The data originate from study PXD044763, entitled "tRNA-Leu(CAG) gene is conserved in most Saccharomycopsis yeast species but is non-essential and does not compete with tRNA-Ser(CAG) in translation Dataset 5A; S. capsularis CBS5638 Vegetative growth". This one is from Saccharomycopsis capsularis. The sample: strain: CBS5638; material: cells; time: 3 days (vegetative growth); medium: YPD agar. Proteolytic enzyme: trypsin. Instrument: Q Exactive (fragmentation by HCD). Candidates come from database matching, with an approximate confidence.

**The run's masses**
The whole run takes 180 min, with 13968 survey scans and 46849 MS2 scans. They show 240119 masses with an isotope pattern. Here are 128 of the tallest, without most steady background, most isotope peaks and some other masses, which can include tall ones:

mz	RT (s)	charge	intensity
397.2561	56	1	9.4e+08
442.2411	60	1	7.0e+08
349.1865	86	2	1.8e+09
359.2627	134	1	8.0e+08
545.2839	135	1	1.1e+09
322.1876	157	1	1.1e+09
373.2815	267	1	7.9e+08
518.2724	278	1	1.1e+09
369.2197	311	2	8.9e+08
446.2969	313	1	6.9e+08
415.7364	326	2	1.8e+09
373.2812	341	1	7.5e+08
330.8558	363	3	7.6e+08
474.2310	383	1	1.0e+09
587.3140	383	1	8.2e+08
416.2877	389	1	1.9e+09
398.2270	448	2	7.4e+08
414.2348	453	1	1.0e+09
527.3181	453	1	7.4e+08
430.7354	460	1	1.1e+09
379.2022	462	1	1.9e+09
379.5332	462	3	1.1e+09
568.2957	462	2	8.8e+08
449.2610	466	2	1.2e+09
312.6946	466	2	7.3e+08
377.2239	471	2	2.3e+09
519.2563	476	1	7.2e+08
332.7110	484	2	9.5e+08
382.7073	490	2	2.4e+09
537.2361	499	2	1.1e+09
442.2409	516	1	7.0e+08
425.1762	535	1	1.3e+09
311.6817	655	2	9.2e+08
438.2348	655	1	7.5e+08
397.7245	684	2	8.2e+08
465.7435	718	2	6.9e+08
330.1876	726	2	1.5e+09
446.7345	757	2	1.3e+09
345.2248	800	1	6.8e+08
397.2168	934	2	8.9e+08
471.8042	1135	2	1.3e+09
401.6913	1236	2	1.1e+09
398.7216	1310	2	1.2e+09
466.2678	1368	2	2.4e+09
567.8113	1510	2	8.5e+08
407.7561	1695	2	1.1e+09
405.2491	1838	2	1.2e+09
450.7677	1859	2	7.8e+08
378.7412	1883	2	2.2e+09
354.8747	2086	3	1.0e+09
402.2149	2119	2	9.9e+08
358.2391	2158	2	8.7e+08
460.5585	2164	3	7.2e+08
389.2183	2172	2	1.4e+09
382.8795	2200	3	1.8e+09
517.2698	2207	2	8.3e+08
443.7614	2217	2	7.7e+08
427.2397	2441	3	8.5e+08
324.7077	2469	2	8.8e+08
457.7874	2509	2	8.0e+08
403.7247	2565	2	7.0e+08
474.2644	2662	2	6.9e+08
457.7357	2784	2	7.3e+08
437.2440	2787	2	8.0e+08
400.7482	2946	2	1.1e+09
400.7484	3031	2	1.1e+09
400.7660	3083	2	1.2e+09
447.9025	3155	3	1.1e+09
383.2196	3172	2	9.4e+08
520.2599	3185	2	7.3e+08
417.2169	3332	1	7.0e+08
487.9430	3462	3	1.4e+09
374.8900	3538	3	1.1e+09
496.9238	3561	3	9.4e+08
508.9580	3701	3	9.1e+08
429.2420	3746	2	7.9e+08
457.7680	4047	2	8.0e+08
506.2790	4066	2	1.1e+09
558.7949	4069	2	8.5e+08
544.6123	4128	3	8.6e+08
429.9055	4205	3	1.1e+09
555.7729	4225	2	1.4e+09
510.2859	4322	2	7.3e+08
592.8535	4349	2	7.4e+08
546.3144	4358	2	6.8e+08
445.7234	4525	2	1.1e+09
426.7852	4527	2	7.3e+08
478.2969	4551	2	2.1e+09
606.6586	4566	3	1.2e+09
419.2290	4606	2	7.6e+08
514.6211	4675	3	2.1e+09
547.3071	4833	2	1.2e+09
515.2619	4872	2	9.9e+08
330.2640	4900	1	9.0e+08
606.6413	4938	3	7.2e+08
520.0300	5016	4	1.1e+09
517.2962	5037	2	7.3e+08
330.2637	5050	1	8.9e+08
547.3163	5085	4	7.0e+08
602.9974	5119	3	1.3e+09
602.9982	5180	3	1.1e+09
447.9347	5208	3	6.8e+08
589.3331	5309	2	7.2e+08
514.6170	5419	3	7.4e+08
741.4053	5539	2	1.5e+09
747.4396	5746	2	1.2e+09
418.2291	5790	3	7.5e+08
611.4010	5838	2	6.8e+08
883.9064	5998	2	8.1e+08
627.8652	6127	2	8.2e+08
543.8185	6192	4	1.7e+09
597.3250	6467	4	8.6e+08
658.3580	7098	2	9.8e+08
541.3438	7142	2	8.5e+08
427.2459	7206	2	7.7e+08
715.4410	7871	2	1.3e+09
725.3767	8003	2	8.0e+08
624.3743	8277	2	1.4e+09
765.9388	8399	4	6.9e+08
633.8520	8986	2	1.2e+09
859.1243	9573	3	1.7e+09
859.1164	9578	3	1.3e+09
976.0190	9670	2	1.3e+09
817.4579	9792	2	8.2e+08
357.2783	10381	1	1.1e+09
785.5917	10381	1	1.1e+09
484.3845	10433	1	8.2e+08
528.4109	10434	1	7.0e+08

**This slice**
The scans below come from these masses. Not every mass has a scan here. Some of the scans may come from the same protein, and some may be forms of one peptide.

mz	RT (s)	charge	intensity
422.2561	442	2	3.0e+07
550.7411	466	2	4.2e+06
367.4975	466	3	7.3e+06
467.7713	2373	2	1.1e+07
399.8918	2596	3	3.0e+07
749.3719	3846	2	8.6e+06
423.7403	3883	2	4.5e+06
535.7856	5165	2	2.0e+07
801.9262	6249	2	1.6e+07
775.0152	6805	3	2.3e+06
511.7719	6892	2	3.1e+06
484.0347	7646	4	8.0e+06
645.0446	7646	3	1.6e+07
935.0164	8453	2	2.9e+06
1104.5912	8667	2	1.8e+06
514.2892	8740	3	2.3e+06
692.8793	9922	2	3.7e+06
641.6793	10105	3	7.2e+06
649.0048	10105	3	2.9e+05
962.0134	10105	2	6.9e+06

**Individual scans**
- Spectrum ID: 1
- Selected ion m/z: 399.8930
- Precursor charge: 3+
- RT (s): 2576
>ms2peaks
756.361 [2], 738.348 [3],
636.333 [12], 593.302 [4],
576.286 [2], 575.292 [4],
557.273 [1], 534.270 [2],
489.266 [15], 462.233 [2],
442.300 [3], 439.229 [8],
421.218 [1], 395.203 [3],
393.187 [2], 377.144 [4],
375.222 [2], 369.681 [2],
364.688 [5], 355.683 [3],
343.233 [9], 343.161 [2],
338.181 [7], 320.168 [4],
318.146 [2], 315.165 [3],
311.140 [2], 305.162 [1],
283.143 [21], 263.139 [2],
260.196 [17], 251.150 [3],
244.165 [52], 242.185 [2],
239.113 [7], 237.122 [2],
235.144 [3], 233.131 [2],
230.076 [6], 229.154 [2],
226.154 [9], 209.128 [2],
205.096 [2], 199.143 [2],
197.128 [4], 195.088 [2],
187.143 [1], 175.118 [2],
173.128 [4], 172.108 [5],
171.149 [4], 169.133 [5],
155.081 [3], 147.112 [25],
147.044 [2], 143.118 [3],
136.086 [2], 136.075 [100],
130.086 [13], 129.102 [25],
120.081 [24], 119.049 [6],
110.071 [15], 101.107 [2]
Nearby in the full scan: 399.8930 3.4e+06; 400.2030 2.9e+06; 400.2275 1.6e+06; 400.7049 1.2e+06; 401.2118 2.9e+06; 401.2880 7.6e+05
ID: no reliable match

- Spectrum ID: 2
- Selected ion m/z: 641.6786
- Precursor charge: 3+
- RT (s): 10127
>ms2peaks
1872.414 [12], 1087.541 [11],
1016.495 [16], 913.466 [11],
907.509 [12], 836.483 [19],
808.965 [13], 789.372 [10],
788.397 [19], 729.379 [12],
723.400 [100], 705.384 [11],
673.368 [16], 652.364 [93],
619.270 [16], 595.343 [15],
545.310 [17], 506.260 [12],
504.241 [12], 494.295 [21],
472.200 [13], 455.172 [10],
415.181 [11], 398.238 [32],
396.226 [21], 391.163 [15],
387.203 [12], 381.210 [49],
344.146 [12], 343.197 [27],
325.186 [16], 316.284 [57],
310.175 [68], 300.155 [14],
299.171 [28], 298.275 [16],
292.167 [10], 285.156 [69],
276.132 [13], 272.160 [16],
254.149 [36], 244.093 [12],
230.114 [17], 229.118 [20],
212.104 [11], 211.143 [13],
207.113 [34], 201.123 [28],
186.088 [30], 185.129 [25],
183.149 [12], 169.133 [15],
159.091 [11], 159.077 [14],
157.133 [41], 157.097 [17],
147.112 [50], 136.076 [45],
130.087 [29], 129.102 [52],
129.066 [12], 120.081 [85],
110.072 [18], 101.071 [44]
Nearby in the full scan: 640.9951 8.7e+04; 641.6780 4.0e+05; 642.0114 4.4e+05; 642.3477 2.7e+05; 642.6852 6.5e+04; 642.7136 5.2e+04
ID: VGQLFQDLDALAGTIAYK (99%)
Fragment assignments: [(723.400, "y7"), (652.364, "y6"), (120.081, "F immonium"), (285.156, "b3"), (310.175, "y2"), (129.102, "a2"), (147.112, "y1"), (381.210, "y3"), (136.076, "Y immonium"), (101.071, "Q immonium"), (157.133, "int. AL-CO"), (254.149, "int. GTI-H2O"), (398.238, "b4"), (186.088, "int. GQ"), (130.087, "y1-NH3"), (299.171, "int. GQL"), (201.123, "int. DL-CO"), (343.197, "int. LAGT"), (185.129, "int. AL"), (494.295, "y4"), (229.118, "int. DL"), (836.483, "y8"), (788.397, "b7"), (230.114, "int. AGT"), (157.097, "b2"), (545.310, "b5"), (272.160, "int. GTI"), (673.368, "b6"), (1016.495, "b9"), (595.343, "y5"), (300.155, "int. LDA"), (159.077, "int. GT"), (276.132, "int. FQ"), (472.200, "int. QDLD"), (129.066, "int. AG"), (504.241, "int. LFQD"), (244.093, "int. QD"), (907.509, "y9"), (344.146, "int. DLD"), (415.181, "int. DLDA"), (1087.541, "b10"), (212.104, "int. AGT-H2O"), (705.384, "y7-H2O"), (292.167, "y2-H2O")]

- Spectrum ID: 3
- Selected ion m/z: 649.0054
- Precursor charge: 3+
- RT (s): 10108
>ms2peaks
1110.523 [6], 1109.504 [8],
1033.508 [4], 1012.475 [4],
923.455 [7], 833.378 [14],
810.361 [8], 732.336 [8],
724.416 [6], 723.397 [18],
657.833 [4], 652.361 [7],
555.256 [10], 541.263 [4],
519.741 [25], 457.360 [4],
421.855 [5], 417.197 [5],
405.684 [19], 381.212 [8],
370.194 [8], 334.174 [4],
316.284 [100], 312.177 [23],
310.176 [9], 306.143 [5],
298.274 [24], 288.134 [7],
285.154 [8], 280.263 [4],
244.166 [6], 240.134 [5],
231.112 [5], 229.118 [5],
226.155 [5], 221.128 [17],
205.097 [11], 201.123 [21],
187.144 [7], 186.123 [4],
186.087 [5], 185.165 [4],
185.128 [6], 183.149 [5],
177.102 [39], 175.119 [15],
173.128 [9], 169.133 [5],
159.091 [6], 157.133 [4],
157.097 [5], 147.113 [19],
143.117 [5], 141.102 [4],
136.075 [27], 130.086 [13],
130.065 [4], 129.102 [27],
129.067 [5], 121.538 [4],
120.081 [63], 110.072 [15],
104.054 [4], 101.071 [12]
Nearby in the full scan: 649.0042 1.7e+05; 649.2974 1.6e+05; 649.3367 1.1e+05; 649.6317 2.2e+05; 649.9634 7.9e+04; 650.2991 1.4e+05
Compared with scan 2, the neutral mass is about 21.98 Da heavier. The peaks in common include scan 2's b2, b3, y1, y2, y3, y6 and y7. Moved by the same mass: scan 2's b7 to 810.361, b10 to 1109.504.
ID: VGQLFQDLDALAGTIAYK with a sodium ion in place of a proton (+21.982 Da) (unlocalised) (90%)
Fragment assignments: [(120.081, "F immonium"), (136.075, "Y immonium"), (129.102, "a2"), (147.113, "y1"), (723.397, "y7"), (130.086, "y1-NH3"), (101.071, "Q immonium"), (310.176, "y2"), (381.212, "y3"), (810.361, "b7"), (285.154, "b3"), (1109.504, "b10"), (652.361, "y6"), (923.455, "b8"), (157.097, "b2")]

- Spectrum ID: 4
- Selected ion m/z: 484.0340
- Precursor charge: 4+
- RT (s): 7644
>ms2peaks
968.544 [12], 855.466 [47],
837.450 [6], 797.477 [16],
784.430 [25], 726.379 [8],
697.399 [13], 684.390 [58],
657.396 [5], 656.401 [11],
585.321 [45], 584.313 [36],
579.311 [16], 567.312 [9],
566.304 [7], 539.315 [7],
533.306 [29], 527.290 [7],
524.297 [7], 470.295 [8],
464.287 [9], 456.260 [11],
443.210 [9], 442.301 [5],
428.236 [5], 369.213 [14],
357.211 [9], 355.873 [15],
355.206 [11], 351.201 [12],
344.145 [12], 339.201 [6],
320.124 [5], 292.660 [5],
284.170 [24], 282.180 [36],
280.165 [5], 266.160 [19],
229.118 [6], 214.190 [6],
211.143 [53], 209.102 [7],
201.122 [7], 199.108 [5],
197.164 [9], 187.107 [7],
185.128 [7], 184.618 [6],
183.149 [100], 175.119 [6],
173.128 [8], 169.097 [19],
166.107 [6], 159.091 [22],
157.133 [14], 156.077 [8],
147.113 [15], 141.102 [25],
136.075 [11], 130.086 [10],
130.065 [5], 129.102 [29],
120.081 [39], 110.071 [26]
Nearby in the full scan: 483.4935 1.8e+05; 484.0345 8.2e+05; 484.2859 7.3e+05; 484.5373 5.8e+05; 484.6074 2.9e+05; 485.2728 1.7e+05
ID: KIDIDVLAPLASLGATAHK (99%)
Fragment assignments: [(183.149, "int. PL-CO"), (684.390, "b6"), (211.143, "int. PL"), (855.466, "y9"), (585.321, "b5"), (584.313, "y6"), (282.180, "int. LAP"), (129.102, "y1-H2O"), (533.306, "y11^2"), (110.071, "H immonium"), (141.102, "int. AP-CO"), (784.430, "y8"), (284.170, "y2"), (266.160, "y2-H2O"), (169.097, "int. AP"), (797.477, "b7"), (355.873, "y11^3"), (147.113, "y1"), (369.213, "int. PLAS"), (157.133, "int. LA-CO"), (697.399, "y7"), (968.544, "y10"), (344.145, "int. DID"), (355.206, "y3"), (456.260, "y4"), (130.086, "y1-NH3"), (567.312, "b5-H2O"), (443.210, "int. DIDV"), (357.211, "b3"), (173.128, "int. SL-CO"), (470.295, "b4"), (209.102, "int. AH"), (201.122, "int. SL"), (539.315, "int. PLASLG"), (527.290, "y5"), (566.304, "y6-H2O"), (524.297, "y11-H2O^2"), (185.128, "int. LA"), (214.190, "a2"), (339.201, "b3-H2O"), (229.118, "int. ID"), (837.450, "y9-H2O"), (428.236, "y9^2"), (442.301, "a4"), (292.660, "y6^2")]

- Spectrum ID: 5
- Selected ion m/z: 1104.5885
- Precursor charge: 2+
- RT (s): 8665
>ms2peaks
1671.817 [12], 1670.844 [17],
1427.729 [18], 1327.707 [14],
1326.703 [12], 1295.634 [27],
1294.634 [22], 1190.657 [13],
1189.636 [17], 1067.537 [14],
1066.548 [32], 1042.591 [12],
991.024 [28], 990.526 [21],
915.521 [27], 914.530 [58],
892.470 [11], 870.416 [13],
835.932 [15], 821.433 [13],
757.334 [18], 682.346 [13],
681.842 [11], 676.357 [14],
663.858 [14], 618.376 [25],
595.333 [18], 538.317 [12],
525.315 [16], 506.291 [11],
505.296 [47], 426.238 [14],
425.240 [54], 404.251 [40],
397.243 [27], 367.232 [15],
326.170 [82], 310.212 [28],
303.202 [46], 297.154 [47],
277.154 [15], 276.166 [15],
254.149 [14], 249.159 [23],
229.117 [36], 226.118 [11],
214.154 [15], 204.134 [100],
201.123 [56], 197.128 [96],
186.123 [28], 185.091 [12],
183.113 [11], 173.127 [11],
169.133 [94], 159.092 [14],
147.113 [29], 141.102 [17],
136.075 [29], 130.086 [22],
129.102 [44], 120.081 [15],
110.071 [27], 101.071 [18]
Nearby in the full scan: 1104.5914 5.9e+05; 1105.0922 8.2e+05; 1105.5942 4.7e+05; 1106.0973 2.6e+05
ID: DLPVLGWTHFQPAQLTTVGK (99%)
Fragment assignments: [(204.134, "y2"), (197.128, "int. PV"), (169.133, "int. PV-CO"), (326.170, "b3"), (914.530, "y9"), (201.123, "a2"), (425.240, "b4"), (505.296, "y5"), (297.154, "int. QPA"), (303.202, "y3"), (129.102, "y1-H2O"), (404.251, "y4"), (229.117, "b2"), (147.113, "y1"), (991.024, "y18^2+i"), (310.212, "int. LPV"), (186.123, "y2-H2O"), (1295.634, "b11+i"), (110.071, "H immonium"), (397.243, "a4"), (618.376, "y6"), (130.086, "y1-NH3"), (1294.634, "b11"), (990.526, "y18^2"), (101.071, "Q immonium"), (595.333, "y11^2"), (1189.636, "y11"), (1670.844, "y15"), (120.081, "F immonium"), (367.232, "int. PVLG"), (835.932, "y15^2"), (159.092, "W immonium"), (1327.707, "y12+i"), (663.858, "y12^2"), (538.317, "b5"), (1042.591, "y10"), (1326.703, "y12"), (892.470, "y16^2"), (226.118, "int. QP")]

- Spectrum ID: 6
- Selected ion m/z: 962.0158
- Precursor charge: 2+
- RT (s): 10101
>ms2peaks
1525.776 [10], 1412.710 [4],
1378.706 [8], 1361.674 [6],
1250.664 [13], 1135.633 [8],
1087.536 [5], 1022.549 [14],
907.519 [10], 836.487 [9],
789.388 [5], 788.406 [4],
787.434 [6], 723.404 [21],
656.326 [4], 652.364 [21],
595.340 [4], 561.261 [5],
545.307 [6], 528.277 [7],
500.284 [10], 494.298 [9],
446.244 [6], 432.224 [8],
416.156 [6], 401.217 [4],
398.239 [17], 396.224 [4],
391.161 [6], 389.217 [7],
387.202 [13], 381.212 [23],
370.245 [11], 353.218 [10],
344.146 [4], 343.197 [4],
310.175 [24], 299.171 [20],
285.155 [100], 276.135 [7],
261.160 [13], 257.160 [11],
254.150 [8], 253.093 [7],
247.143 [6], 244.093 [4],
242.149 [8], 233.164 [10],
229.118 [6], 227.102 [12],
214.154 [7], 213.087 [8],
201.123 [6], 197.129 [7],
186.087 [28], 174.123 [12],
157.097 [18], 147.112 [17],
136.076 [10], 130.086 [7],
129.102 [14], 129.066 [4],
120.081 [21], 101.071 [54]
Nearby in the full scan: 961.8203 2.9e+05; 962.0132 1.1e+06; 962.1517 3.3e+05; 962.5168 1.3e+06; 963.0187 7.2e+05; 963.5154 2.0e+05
Same neutral mass as scan 2, in a different charge state and at about the same time. Shared peaks include scan 2's y2, y3, y4, y5, y6, y7, y8 and y9.
ID: VGQLFQDLDALAGTIAYK (99%)
Fragment assignments: [(285.155, "b3"), (101.071, "Q immonium"), (186.087, "int. GQ"), (310.175, "y2"), (381.212, "y3"), (652.364, "y6"), (120.081, "F immonium"), (723.404, "y7"), (299.171, "int. GQL"), (157.097, "b2"), (147.112, "y1"), (398.239, "b4"), (129.102, "a2"), (1022.549, "y10"), (261.160, "int. LF"), (1250.664, "y12"), (370.245, "a4"), (257.160, "a3"), (907.519, "y9"), (233.164, "int. LF-CO"), (1525.776, "y14"), (136.076, "Y immonium"), (836.487, "y8"), (494.298, "y4"), (1135.633, "y11"), (242.149, "int. QL"), (1378.706, "y13"), (276.135, "int. FQ"), (389.217, "int. QLF"), (130.086, "y1-NH3"), (214.154, "int. QL-CO"), (528.277, "b5-NH3"), (545.307, "b5"), (391.161, "int. FQD"), (229.118, "int. DL"), (201.123, "int. DL-CO"), (1087.536, "b10"), (595.340, "y5"), (343.197, "int. LAGT"), (129.066, "int. AG"), (344.146, "int. DLD"), (1412.710, "b14-NH3"), (244.093, "int. QD")]

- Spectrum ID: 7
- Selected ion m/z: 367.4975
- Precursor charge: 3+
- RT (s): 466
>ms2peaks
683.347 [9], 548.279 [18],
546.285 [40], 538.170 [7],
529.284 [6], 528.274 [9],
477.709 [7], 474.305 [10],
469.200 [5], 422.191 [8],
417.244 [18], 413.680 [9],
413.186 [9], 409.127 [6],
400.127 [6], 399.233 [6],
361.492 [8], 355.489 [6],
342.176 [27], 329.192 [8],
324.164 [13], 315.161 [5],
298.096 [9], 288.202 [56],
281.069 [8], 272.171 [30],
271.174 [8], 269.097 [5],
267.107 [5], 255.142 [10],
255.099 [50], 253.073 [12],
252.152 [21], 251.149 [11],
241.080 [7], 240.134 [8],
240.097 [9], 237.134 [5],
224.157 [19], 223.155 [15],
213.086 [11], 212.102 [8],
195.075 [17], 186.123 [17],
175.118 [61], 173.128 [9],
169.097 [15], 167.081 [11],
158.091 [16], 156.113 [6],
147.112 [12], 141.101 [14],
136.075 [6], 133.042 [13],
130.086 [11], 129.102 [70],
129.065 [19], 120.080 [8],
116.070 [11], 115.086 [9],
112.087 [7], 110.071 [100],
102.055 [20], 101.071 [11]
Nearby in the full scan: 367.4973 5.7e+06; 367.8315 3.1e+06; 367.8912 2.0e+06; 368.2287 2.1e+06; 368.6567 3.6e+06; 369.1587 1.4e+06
ID: QEC[Carbamidomethyl]HEEIR (99%)
Fragment assignments: [(110.071, "H immonium"), (175.118, "y1"), (288.202, "y2"), (546.285, "y4"), (342.176, "y5^2"), (102.055, "E immonium"), (417.244, "y3"), (158.091, "y1-NH3"), (133.042, "C(cam) immonium"), (101.071, "a1"), (298.096, "int. C[Carbamidomethyl]H"), (528.274, "y4-H2O"), (240.097, "b2-H2O"), (413.680, "y6-NH3^2"), (683.347, "y5"), (413.186, "y6-H2O^2"), (271.174, "y2-NH3"), (361.492, "p-H2O^3"), (422.191, "y6^2"), (241.080, "b2-NH3"), (538.170, "b4-NH3"), (112.087, "R-NH3 immonium"), (477.709, "y7-H2O^2"), (399.233, "y3-H2O"), (400.127, "b3-H2O"), (267.107, "int. HE"), (269.097, "b4-H2O^2")]

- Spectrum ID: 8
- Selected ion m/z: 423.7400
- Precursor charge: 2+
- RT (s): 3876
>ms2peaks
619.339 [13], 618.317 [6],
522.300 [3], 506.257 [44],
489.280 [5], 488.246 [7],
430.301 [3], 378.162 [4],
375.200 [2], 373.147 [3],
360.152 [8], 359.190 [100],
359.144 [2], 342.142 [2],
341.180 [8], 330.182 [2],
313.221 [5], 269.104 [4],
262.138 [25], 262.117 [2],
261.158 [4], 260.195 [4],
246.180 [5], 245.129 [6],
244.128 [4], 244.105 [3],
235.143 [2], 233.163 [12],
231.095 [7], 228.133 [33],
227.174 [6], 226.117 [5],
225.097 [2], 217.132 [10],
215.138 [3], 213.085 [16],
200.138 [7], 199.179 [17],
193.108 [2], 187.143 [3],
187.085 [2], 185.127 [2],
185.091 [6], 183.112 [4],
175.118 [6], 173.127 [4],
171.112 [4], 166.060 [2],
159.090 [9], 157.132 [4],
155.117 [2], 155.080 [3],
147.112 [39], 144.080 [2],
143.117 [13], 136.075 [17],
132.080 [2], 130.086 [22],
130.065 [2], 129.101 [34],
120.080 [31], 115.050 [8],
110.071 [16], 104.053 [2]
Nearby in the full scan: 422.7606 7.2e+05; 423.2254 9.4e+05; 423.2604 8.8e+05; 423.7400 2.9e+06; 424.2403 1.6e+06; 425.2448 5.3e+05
ID: GGLIFPDK (95%)
Fragment assignments: [(359.190, "y3"), (506.257, "y4"), (147.112, "y1"), (129.101, "y1-H2O"), (228.133, "b3"), (120.080, "F immonium"), (262.138, "y2"), (130.086, "y1-NH3"), (199.179, "int. LI-CO"), (213.085, "int. PD"), (619.339, "y5"), (143.117, "int. GL-CO"), (233.163, "int. IF-CO"), (341.180, "y3-H2O"), (360.152, "int. FPD"), (115.050, "b2"), (200.138, "a3"), (488.246, "y4-H2O"), (185.091, "int. PD-CO"), (227.174, "int. LI"), (261.158, "int. IF"), (244.128, "y2-H2O"), (171.112, "int. GL")]

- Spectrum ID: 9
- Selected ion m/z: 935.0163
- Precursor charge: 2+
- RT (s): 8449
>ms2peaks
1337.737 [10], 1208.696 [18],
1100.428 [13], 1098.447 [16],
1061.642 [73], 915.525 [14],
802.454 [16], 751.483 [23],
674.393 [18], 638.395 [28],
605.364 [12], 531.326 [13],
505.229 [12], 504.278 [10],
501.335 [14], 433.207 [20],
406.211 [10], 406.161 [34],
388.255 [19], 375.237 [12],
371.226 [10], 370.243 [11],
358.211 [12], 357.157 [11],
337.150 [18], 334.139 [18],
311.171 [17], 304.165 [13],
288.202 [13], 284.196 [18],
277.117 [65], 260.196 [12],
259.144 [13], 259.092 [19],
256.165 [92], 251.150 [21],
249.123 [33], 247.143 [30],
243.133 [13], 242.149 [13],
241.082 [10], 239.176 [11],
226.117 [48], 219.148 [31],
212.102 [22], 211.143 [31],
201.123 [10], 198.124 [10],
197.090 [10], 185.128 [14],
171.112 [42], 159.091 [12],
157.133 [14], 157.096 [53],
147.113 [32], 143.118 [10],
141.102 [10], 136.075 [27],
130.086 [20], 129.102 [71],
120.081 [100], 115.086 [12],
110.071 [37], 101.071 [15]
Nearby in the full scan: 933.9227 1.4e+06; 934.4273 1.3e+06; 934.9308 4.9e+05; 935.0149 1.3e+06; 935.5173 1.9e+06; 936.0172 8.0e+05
ID: GVVFEEFPNVLHLQLK (99%)
Fragment assignments: [(120.081, "F immonium"), (256.165, "b3"), (1061.642, "y9"), (129.102, "a2"), (277.117, "int. FE"), (157.096, "b2"), (110.071, "H immonium"), (406.161, "int. FEE"), (249.123, "int. FE-CO"), (147.113, "y1"), (219.148, "int. VF-CO"), (247.143, "int. VF"), (638.395, "y5"), (751.483, "y6"), (212.102, "int. PN"), (251.150, "int. LH"), (130.086, "y1-NH3"), (259.092, "int. EE"), (388.255, "y3"), (674.393, "int. PNVLHL"), (1208.696, "y10"), (311.171, "int. PNV"), (101.071, "Q immonium"), (501.335, "y4"), (242.149, "int. LQ"), (531.326, "y9^2"), (260.196, "y2"), (505.229, "int. VFEE"), (370.243, "y3-H2O"), (1337.737, "y11"), (241.082, "int. EE-H2O"), (371.226, "y3-NH3")]

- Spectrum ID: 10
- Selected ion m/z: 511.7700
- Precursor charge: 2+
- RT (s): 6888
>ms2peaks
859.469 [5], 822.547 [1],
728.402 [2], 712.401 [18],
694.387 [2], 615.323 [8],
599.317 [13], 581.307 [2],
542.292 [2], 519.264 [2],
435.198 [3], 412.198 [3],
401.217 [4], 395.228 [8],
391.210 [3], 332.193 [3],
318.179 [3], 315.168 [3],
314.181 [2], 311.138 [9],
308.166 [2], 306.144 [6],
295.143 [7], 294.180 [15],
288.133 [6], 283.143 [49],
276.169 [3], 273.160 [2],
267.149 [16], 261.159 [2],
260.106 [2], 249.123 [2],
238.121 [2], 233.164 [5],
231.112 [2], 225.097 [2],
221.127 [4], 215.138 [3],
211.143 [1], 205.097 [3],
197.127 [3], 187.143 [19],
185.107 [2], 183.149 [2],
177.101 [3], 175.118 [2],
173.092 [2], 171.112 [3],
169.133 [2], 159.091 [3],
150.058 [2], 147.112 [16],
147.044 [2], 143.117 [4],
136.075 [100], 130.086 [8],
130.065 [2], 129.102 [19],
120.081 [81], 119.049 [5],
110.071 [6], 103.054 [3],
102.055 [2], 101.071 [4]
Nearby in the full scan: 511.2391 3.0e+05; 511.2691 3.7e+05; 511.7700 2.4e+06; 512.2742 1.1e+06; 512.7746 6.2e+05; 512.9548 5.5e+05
ID: YFIGFTFK (99%)
Fragment assignments: [(136.075, "Y immonium"), (120.081, "F immonium"), (283.143, "a2"), (129.102, "y1-H2O"), (712.401, "y6"), (147.112, "y1"), (294.180, "y2"), (599.317, "y5"), (311.138, "b2"), (130.086, "y1-NH3"), (395.228, "y3"), (288.133, "int. GFT-H2O"), (306.144, "int. GFT"), (233.164, "int. FI-CO"), (859.469, "y7"), (221.127, "int. FT-CO"), (143.117, "int. IG-CO"), (276.169, "y2-H2O"), (177.101, "int. GF-CO"), (205.097, "int. GF"), (318.179, "int. FIG"), (171.112, "int. IG"), (249.123, "int. FT"), (261.159, "int. FI"), (542.292, "y4"), (231.112, "int. FT-H2O"), (694.387, "y6-H2O"), (581.307, "y5-H2O")]

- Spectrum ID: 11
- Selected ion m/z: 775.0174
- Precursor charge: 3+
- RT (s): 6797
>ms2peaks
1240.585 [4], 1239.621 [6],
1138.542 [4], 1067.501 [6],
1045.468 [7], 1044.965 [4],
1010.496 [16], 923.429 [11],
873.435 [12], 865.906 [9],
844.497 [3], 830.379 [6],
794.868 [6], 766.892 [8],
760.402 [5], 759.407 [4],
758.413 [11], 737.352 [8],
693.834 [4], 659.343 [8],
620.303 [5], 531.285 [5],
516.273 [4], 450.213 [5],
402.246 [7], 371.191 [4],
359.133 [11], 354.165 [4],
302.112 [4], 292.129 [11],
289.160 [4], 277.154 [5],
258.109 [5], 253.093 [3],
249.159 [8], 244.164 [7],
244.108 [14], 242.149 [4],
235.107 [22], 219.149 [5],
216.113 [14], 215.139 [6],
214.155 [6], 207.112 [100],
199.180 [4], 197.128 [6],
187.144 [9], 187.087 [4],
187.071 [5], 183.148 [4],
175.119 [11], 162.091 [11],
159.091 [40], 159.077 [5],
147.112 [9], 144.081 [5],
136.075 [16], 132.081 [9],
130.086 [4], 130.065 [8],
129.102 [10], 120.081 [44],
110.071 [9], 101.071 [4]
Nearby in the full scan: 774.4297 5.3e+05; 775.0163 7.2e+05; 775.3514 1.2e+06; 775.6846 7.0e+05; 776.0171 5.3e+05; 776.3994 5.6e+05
ID: SFGWDAADSFTQHDVQELNR (99%)
Fragment assignments: [(207.112, "a2"), (120.081, "F immonium"), (159.091, "W immonium"), (235.107, "b2"), (1010.496, "y8"), (216.113, "int. GW-CO"), (244.108, "int. GW"), (873.435, "y7"), (359.133, "int. GWD"), (923.429, "y16^2"), (175.119, "y1"), (292.129, "b3"), (758.413, "y6"), (865.906, "y15^2"), (110.071, "H immonium"), (737.352, "y12^2"), (659.343, "y5"), (402.246, "y3"), (1045.468, "y18^2+i"), (794.868, "y13^2"), (830.379, "y14^2"), (187.071, "int. DA"), (531.285, "y4"), (258.109, "int. QE"), (620.303, "y10^2"), (159.077, "int. DA-CO"), (1044.965, "y18^2"), (289.160, "y2"), (1138.542, "y9"), (371.191, "y6-NH3^2"), (101.071, "Q immonium"), (693.834, "y11^2"), (302.112, "int. WD"), (253.093, "int. HD")]

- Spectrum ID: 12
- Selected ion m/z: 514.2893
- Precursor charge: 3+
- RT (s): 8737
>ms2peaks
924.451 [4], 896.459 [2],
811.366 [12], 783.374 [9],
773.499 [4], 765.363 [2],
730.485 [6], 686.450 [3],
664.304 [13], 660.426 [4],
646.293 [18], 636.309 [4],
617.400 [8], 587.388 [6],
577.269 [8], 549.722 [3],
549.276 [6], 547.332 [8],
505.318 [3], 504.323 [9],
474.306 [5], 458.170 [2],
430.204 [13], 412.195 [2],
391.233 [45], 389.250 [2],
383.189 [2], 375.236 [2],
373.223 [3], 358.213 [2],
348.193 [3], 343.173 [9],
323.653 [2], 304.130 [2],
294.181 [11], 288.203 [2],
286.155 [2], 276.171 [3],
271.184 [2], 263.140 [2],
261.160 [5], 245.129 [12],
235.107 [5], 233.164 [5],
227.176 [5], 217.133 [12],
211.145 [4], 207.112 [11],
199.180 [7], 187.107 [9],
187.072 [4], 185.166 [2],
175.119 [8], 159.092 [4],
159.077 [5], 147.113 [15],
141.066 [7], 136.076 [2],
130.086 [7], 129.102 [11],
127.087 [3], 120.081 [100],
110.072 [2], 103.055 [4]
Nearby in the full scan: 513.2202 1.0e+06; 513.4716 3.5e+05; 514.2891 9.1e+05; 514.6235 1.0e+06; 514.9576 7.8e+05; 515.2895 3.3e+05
ID: RADSFSFLLLPFK (99%)
Fragment assignments: [(120.081, "F immonium"), (391.233, "y3"), (646.293, "b6-H2O"), (147.113, "y1"), (430.204, "b4"), (664.304, "b6"), (811.366, "b7"), (217.133, "int. PF-CO"), (245.129, "int. PF"), (294.181, "y2"), (129.102, "y1-H2O"), (207.112, "int. SF-CO"), (343.173, "b3"), (783.374, "a7"), (577.269, "b5"), (617.400, "y5"), (130.086, "y1-NH3"), (199.180, "int. LL-CO"), (730.485, "y6"), (549.276, "a5"), (227.176, "int. LL"), (235.107, "int. SF"), (261.160, "int. FL"), (233.164, "int. FL-CO"), (159.077, "int. AD-CO"), (187.072, "int. AD"), (636.309, "a6"), (211.145, "int. LP"), (924.451, "b8"), (348.193, "int. SFL"), (373.223, "y3-H2O"), (276.171, "y2-H2O"), (896.459, "a8"), (323.653, "b6-H2O^2"), (412.195, "b4-H2O"), (358.213, "int. LPF")]

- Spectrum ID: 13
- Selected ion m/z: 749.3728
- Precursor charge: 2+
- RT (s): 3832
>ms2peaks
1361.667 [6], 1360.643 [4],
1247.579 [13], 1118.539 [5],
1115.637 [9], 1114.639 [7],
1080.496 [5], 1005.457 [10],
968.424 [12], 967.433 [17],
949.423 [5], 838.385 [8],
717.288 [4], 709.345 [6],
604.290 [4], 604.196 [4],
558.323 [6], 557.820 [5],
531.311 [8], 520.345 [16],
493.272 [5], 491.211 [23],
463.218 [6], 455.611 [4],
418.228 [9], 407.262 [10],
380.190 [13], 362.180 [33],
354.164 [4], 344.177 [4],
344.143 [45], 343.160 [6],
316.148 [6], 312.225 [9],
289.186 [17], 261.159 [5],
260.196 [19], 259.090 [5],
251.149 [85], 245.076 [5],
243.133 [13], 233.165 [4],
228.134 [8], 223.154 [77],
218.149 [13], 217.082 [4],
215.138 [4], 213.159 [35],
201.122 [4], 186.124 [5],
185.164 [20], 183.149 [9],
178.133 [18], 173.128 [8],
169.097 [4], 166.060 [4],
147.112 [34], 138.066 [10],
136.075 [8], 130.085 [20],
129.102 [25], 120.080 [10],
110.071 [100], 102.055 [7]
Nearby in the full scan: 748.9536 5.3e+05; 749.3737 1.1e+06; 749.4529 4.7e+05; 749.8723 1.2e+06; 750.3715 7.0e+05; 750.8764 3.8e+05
ID: HLEITDEEIEAAK (99%)
Fragment assignments: [(110.071, "H immonium"), (251.149, "b2"), (223.154, "a2"), (147.112, "y1"), (362.180, "b3-H2O"), (129.102, "y1-H2O"), (130.085, "y1-NH3"), (967.433, "b8"), (289.186, "y3"), (218.149, "y2"), (380.190, "b3"), (1247.579, "y11"), (243.133, "int. LE"), (1005.457, "y9"), (418.228, "y4"), (838.385, "b7"), (531.311, "y5"), (102.055, "E immonium"), (709.345, "b6"), (493.272, "b4"), (1080.496, "b9"), (1118.539, "y10"), (259.090, "int. EE"), (949.423, "b8-H2O"), (245.076, "int. DE"), (215.138, "int. IT"), (201.122, "y2-NH3"), (217.082, "int. TD"), (344.177, "int. EIT")]

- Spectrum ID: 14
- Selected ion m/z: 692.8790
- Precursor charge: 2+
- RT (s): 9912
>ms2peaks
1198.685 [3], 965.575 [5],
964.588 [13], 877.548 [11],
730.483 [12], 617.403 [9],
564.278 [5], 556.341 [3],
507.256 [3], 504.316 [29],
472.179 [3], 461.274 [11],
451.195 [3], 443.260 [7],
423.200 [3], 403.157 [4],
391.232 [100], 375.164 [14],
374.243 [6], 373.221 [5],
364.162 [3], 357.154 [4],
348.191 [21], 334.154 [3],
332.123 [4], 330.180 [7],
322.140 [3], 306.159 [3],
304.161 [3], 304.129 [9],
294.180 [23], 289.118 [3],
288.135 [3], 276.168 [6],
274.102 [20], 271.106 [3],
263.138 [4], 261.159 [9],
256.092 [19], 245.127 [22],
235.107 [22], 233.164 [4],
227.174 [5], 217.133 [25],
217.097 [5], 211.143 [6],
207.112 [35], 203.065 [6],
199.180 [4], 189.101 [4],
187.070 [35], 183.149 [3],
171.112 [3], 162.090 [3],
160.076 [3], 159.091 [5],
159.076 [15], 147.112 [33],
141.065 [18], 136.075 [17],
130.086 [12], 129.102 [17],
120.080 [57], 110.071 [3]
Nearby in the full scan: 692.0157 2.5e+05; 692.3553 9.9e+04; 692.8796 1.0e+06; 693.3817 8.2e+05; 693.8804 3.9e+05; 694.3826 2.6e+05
Compared with scan 12, the neutral mass is about 156.10 Da lighter. The peaks in common include that scan's y1, y2, y3, y5 and y6. Shifted by that mass: that scan's b3 to 187.070 (b2 here), b4 to 274.102 (b3 here).
ID: ADSFSFLLLPFK (99%)
Fragment assignments: [(391.232, "y3"), (120.080, "F immonium"), (187.070, "b2"), (207.112, "int. SF-CO"), (147.112, "y1"), (504.316, "y4"), (217.133, "int. PF-CO"), (294.180, "y2"), (245.127, "int. PF"), (235.107, "int. SF"), (348.191, "int. SFL"), (274.102, "b3"), (256.092, "b3-H2O"), (129.102, "y1-H2O"), (159.076, "a2"), (964.588, "y8"), (130.086, "y1-NH3"), (730.483, "y6"), (461.274, "int. SFLL"), (877.548, "y7"), (617.403, "y5"), (261.159, "int. FL"), (304.129, "int. SFS-H2O"), (330.180, "int. SFL-H2O"), (276.168, "y2-H2O"), (374.243, "int. FLL"), (203.065, "int. DS"), (211.143, "int. LP"), (373.221, "y3-H2O"), (217.097, "int. SF-H2O"), (227.174, "int. LL"), (199.180, "int. LL-CO"), (233.164, "int. FL-CO"), (403.157, "b4-H2O"), (183.149, "int. LP-CO"), (322.140, "int. SFS"), (1198.685, "y10")]

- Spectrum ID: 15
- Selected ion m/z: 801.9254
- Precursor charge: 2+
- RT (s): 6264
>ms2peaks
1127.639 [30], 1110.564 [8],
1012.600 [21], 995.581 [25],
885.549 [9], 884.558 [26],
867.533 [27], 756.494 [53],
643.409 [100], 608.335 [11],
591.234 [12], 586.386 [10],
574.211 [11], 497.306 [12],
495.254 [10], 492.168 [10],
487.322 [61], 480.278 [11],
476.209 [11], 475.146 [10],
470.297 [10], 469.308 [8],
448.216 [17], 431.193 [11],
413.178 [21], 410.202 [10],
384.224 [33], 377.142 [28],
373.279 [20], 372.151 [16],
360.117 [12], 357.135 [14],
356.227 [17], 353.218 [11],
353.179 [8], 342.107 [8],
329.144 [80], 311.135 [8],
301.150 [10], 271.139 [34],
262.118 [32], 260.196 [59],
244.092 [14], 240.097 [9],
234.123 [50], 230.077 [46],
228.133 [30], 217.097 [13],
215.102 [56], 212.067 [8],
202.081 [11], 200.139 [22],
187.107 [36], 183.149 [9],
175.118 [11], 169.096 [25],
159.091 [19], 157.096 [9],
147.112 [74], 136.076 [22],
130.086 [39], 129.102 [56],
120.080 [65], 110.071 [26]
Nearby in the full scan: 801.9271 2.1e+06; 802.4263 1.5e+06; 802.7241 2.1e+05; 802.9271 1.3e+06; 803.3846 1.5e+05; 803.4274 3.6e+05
ID: VDNFDQQLGVNIIK (99%)
Fragment assignments: [(643.409, "y6"), (329.144, "b3"), (147.112, "y1"), (120.080, "F immonium"), (487.322, "y4"), (260.196, "y2"), (129.102, "y1-H2O"), (215.102, "b2"), (756.494, "y7"), (234.123, "int. NF-CO"), (230.077, "int. DN"), (130.086, "y1-NH3"), (187.107, "a2"), (271.139, "int. GVN"), (384.224, "int. LGVN"), (262.118, "int. NF"), (228.133, "int. NI"), (1127.639, "y10"), (377.142, "int. DNF"), (867.533, "y8-NH3"), (884.558, "y8"), (995.581, "y9-NH3"), (200.139, "int. NI-CO"), (1012.600, "y9"), (373.279, "y3"), (448.216, "a4"), (372.151, "int. DQQ"), (244.092, "int. DQ"), (591.234, "b5"), (202.081, "int. DN-CO"), (476.209, "b4"), (574.211, "b5-NH3"), (470.297, "y4-NH3"), (492.168, "int. DNFD"), (586.386, "y5"), (301.150, "a3"), (157.096, "int. GV"), (311.135, "b3-H2O"), (469.308, "y4-H2O")]

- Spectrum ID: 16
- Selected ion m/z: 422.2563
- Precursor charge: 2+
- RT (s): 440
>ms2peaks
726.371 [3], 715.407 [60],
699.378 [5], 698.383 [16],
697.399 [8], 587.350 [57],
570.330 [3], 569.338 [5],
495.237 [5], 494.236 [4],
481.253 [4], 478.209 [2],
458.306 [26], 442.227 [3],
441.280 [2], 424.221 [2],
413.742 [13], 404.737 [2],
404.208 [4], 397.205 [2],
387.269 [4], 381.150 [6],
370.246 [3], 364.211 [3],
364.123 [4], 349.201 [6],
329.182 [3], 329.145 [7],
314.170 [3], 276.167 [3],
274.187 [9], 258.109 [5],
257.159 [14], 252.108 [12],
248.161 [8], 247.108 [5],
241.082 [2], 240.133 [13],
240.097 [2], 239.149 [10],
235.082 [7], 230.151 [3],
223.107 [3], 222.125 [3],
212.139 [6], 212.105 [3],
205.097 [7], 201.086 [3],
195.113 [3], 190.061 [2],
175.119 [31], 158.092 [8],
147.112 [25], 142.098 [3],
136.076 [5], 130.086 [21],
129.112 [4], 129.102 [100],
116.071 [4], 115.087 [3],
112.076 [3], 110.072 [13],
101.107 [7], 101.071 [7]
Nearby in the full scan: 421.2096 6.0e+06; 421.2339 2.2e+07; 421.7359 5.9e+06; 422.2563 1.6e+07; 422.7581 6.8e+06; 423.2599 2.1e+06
ID: KQEAIVR (99%)
Fragment assignments: [(715.407, "y6"), (587.350, "y5"), (175.119, "y1"), (458.306, "y4"), (698.383, "y6-NH3"), (257.159, "b2"), (240.133, "b2-NH3"), (413.742, "p-NH3^2"), (239.149, "b2-H2O"), (274.187, "y2"), (697.399, "y6-H2O"), (158.092, "y1-NH3"), (329.145, "int. QEA"), (101.071, "Q immonium"), (101.107, "a1"), (349.201, "y6-H2O^2"), (569.338, "y5-H2O"), (258.109, "int. QE"), (387.269, "y3"), (129.112, "R immonium"), (201.086, "int. EA"), (314.170, "int. EAI"), (570.330, "b5"), (442.227, "int. QEAI"), (370.246, "y3-NH3"), (441.280, "y4-NH3"), (240.097, "int. QE-H2O")]

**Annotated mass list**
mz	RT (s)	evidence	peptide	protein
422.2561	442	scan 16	KQEAIVR	Adenylosuccinate lyase (A0AAV5QGE6)
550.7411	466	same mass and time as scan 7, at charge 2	QEC[Carbamidomethyl]HEEIR	Adenylosuccinate lyase (A0AAV5QGE6)
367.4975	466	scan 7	QEC[Carbamidomethyl]HEEIR	Adenylosuccinate lyase (A0AAV5QGE6)
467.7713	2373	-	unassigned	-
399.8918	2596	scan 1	unassigned	-
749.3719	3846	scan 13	HLEITDEEIEAAK	Adenylosuccinate lyase (A0AAV5QGE6)
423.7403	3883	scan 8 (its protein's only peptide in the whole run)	GGLIFPDK	type I protein arginine methyltransferase (A0AAV5QX32) (rests on one peptide)
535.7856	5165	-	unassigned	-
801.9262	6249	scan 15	VDNFDQQLGVNIIK	Chaperone ATPase (A0AAV5QPB2)
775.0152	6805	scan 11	SFGWDAADSFTQHDVQELNR	ubiquitinyl hydrolase 1 (A0AAV5QPW6)
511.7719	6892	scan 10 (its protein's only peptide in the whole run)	YFIGFTFK	non-specific serine/threonine protein kinase (A0AAV5QNL1) (rests on one peptide)
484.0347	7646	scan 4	KIDIDVLAPLASLGATAHK	Adenylosuccinate lyase (A0AAV5QGE6)
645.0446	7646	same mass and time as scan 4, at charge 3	KIDIDVLAPLASLGATAHK	Adenylosuccinate lyase (A0AAV5QGE6)
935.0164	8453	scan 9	GVVFEEFPNVLHLQLK	ubiquitinyl hydrolase 1 (A0AAV5QPW6)
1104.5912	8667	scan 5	DLPVLGWTHFQPAQLTTVGK	Adenylosuccinate lyase (A0AAV5QGE6)
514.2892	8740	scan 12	RADSFSFLLLPFK	HotDog ACOT-type domain-containing protein (A0AAV5QL57)
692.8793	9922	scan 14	ADSFSFLLLPFK	HotDog ACOT-type domain-containing protein (A0AAV5QL57)
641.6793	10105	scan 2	VGQLFQDLDALAGTIAYK	HotDog ACOT-type domain-containing protein (A0AAV5QL57)
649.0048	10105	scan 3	VGQLFQDLDALAGTIAYK, carrying a sodium ion in place of a proton (+21.982 Da) at an undetermined site	HotDog ACOT-type domain-containing protein (A0AAV5QL57)
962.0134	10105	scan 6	VGQLFQDLDALAGTIAYK	HotDog ACOT-type domain-containing protein (A0AAV5QL57)

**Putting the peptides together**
- Scans 2, 3, 6, 12 and 14: 3 peptides of HotDog ACOT-type domain-containing protein (DASC09_026820, A0AAV5QL57, Saccharomycopsis crataegensis). These scans cover residues 102-114 and 132-149 of its 544 residues.
- Scans 4, 5, 7, 13 and 16: 5 peptides of Adenylosuccinate lyase (DASC09_011580, A0AAV5QGE6, Saccharomycopsis crataegensis). These scans cover residues 63-82, 148-167, 243-261 and 394-401 of its 482 residues.
- Scans 9 and 11: 2 peptides of ubiquitinyl hydrolase 1 (DASC09_042220, A0AAV5QPW6, Saccharomycopsis crataegensis). These scans cover residues 394-413 and 504-519 of its 1446 residues.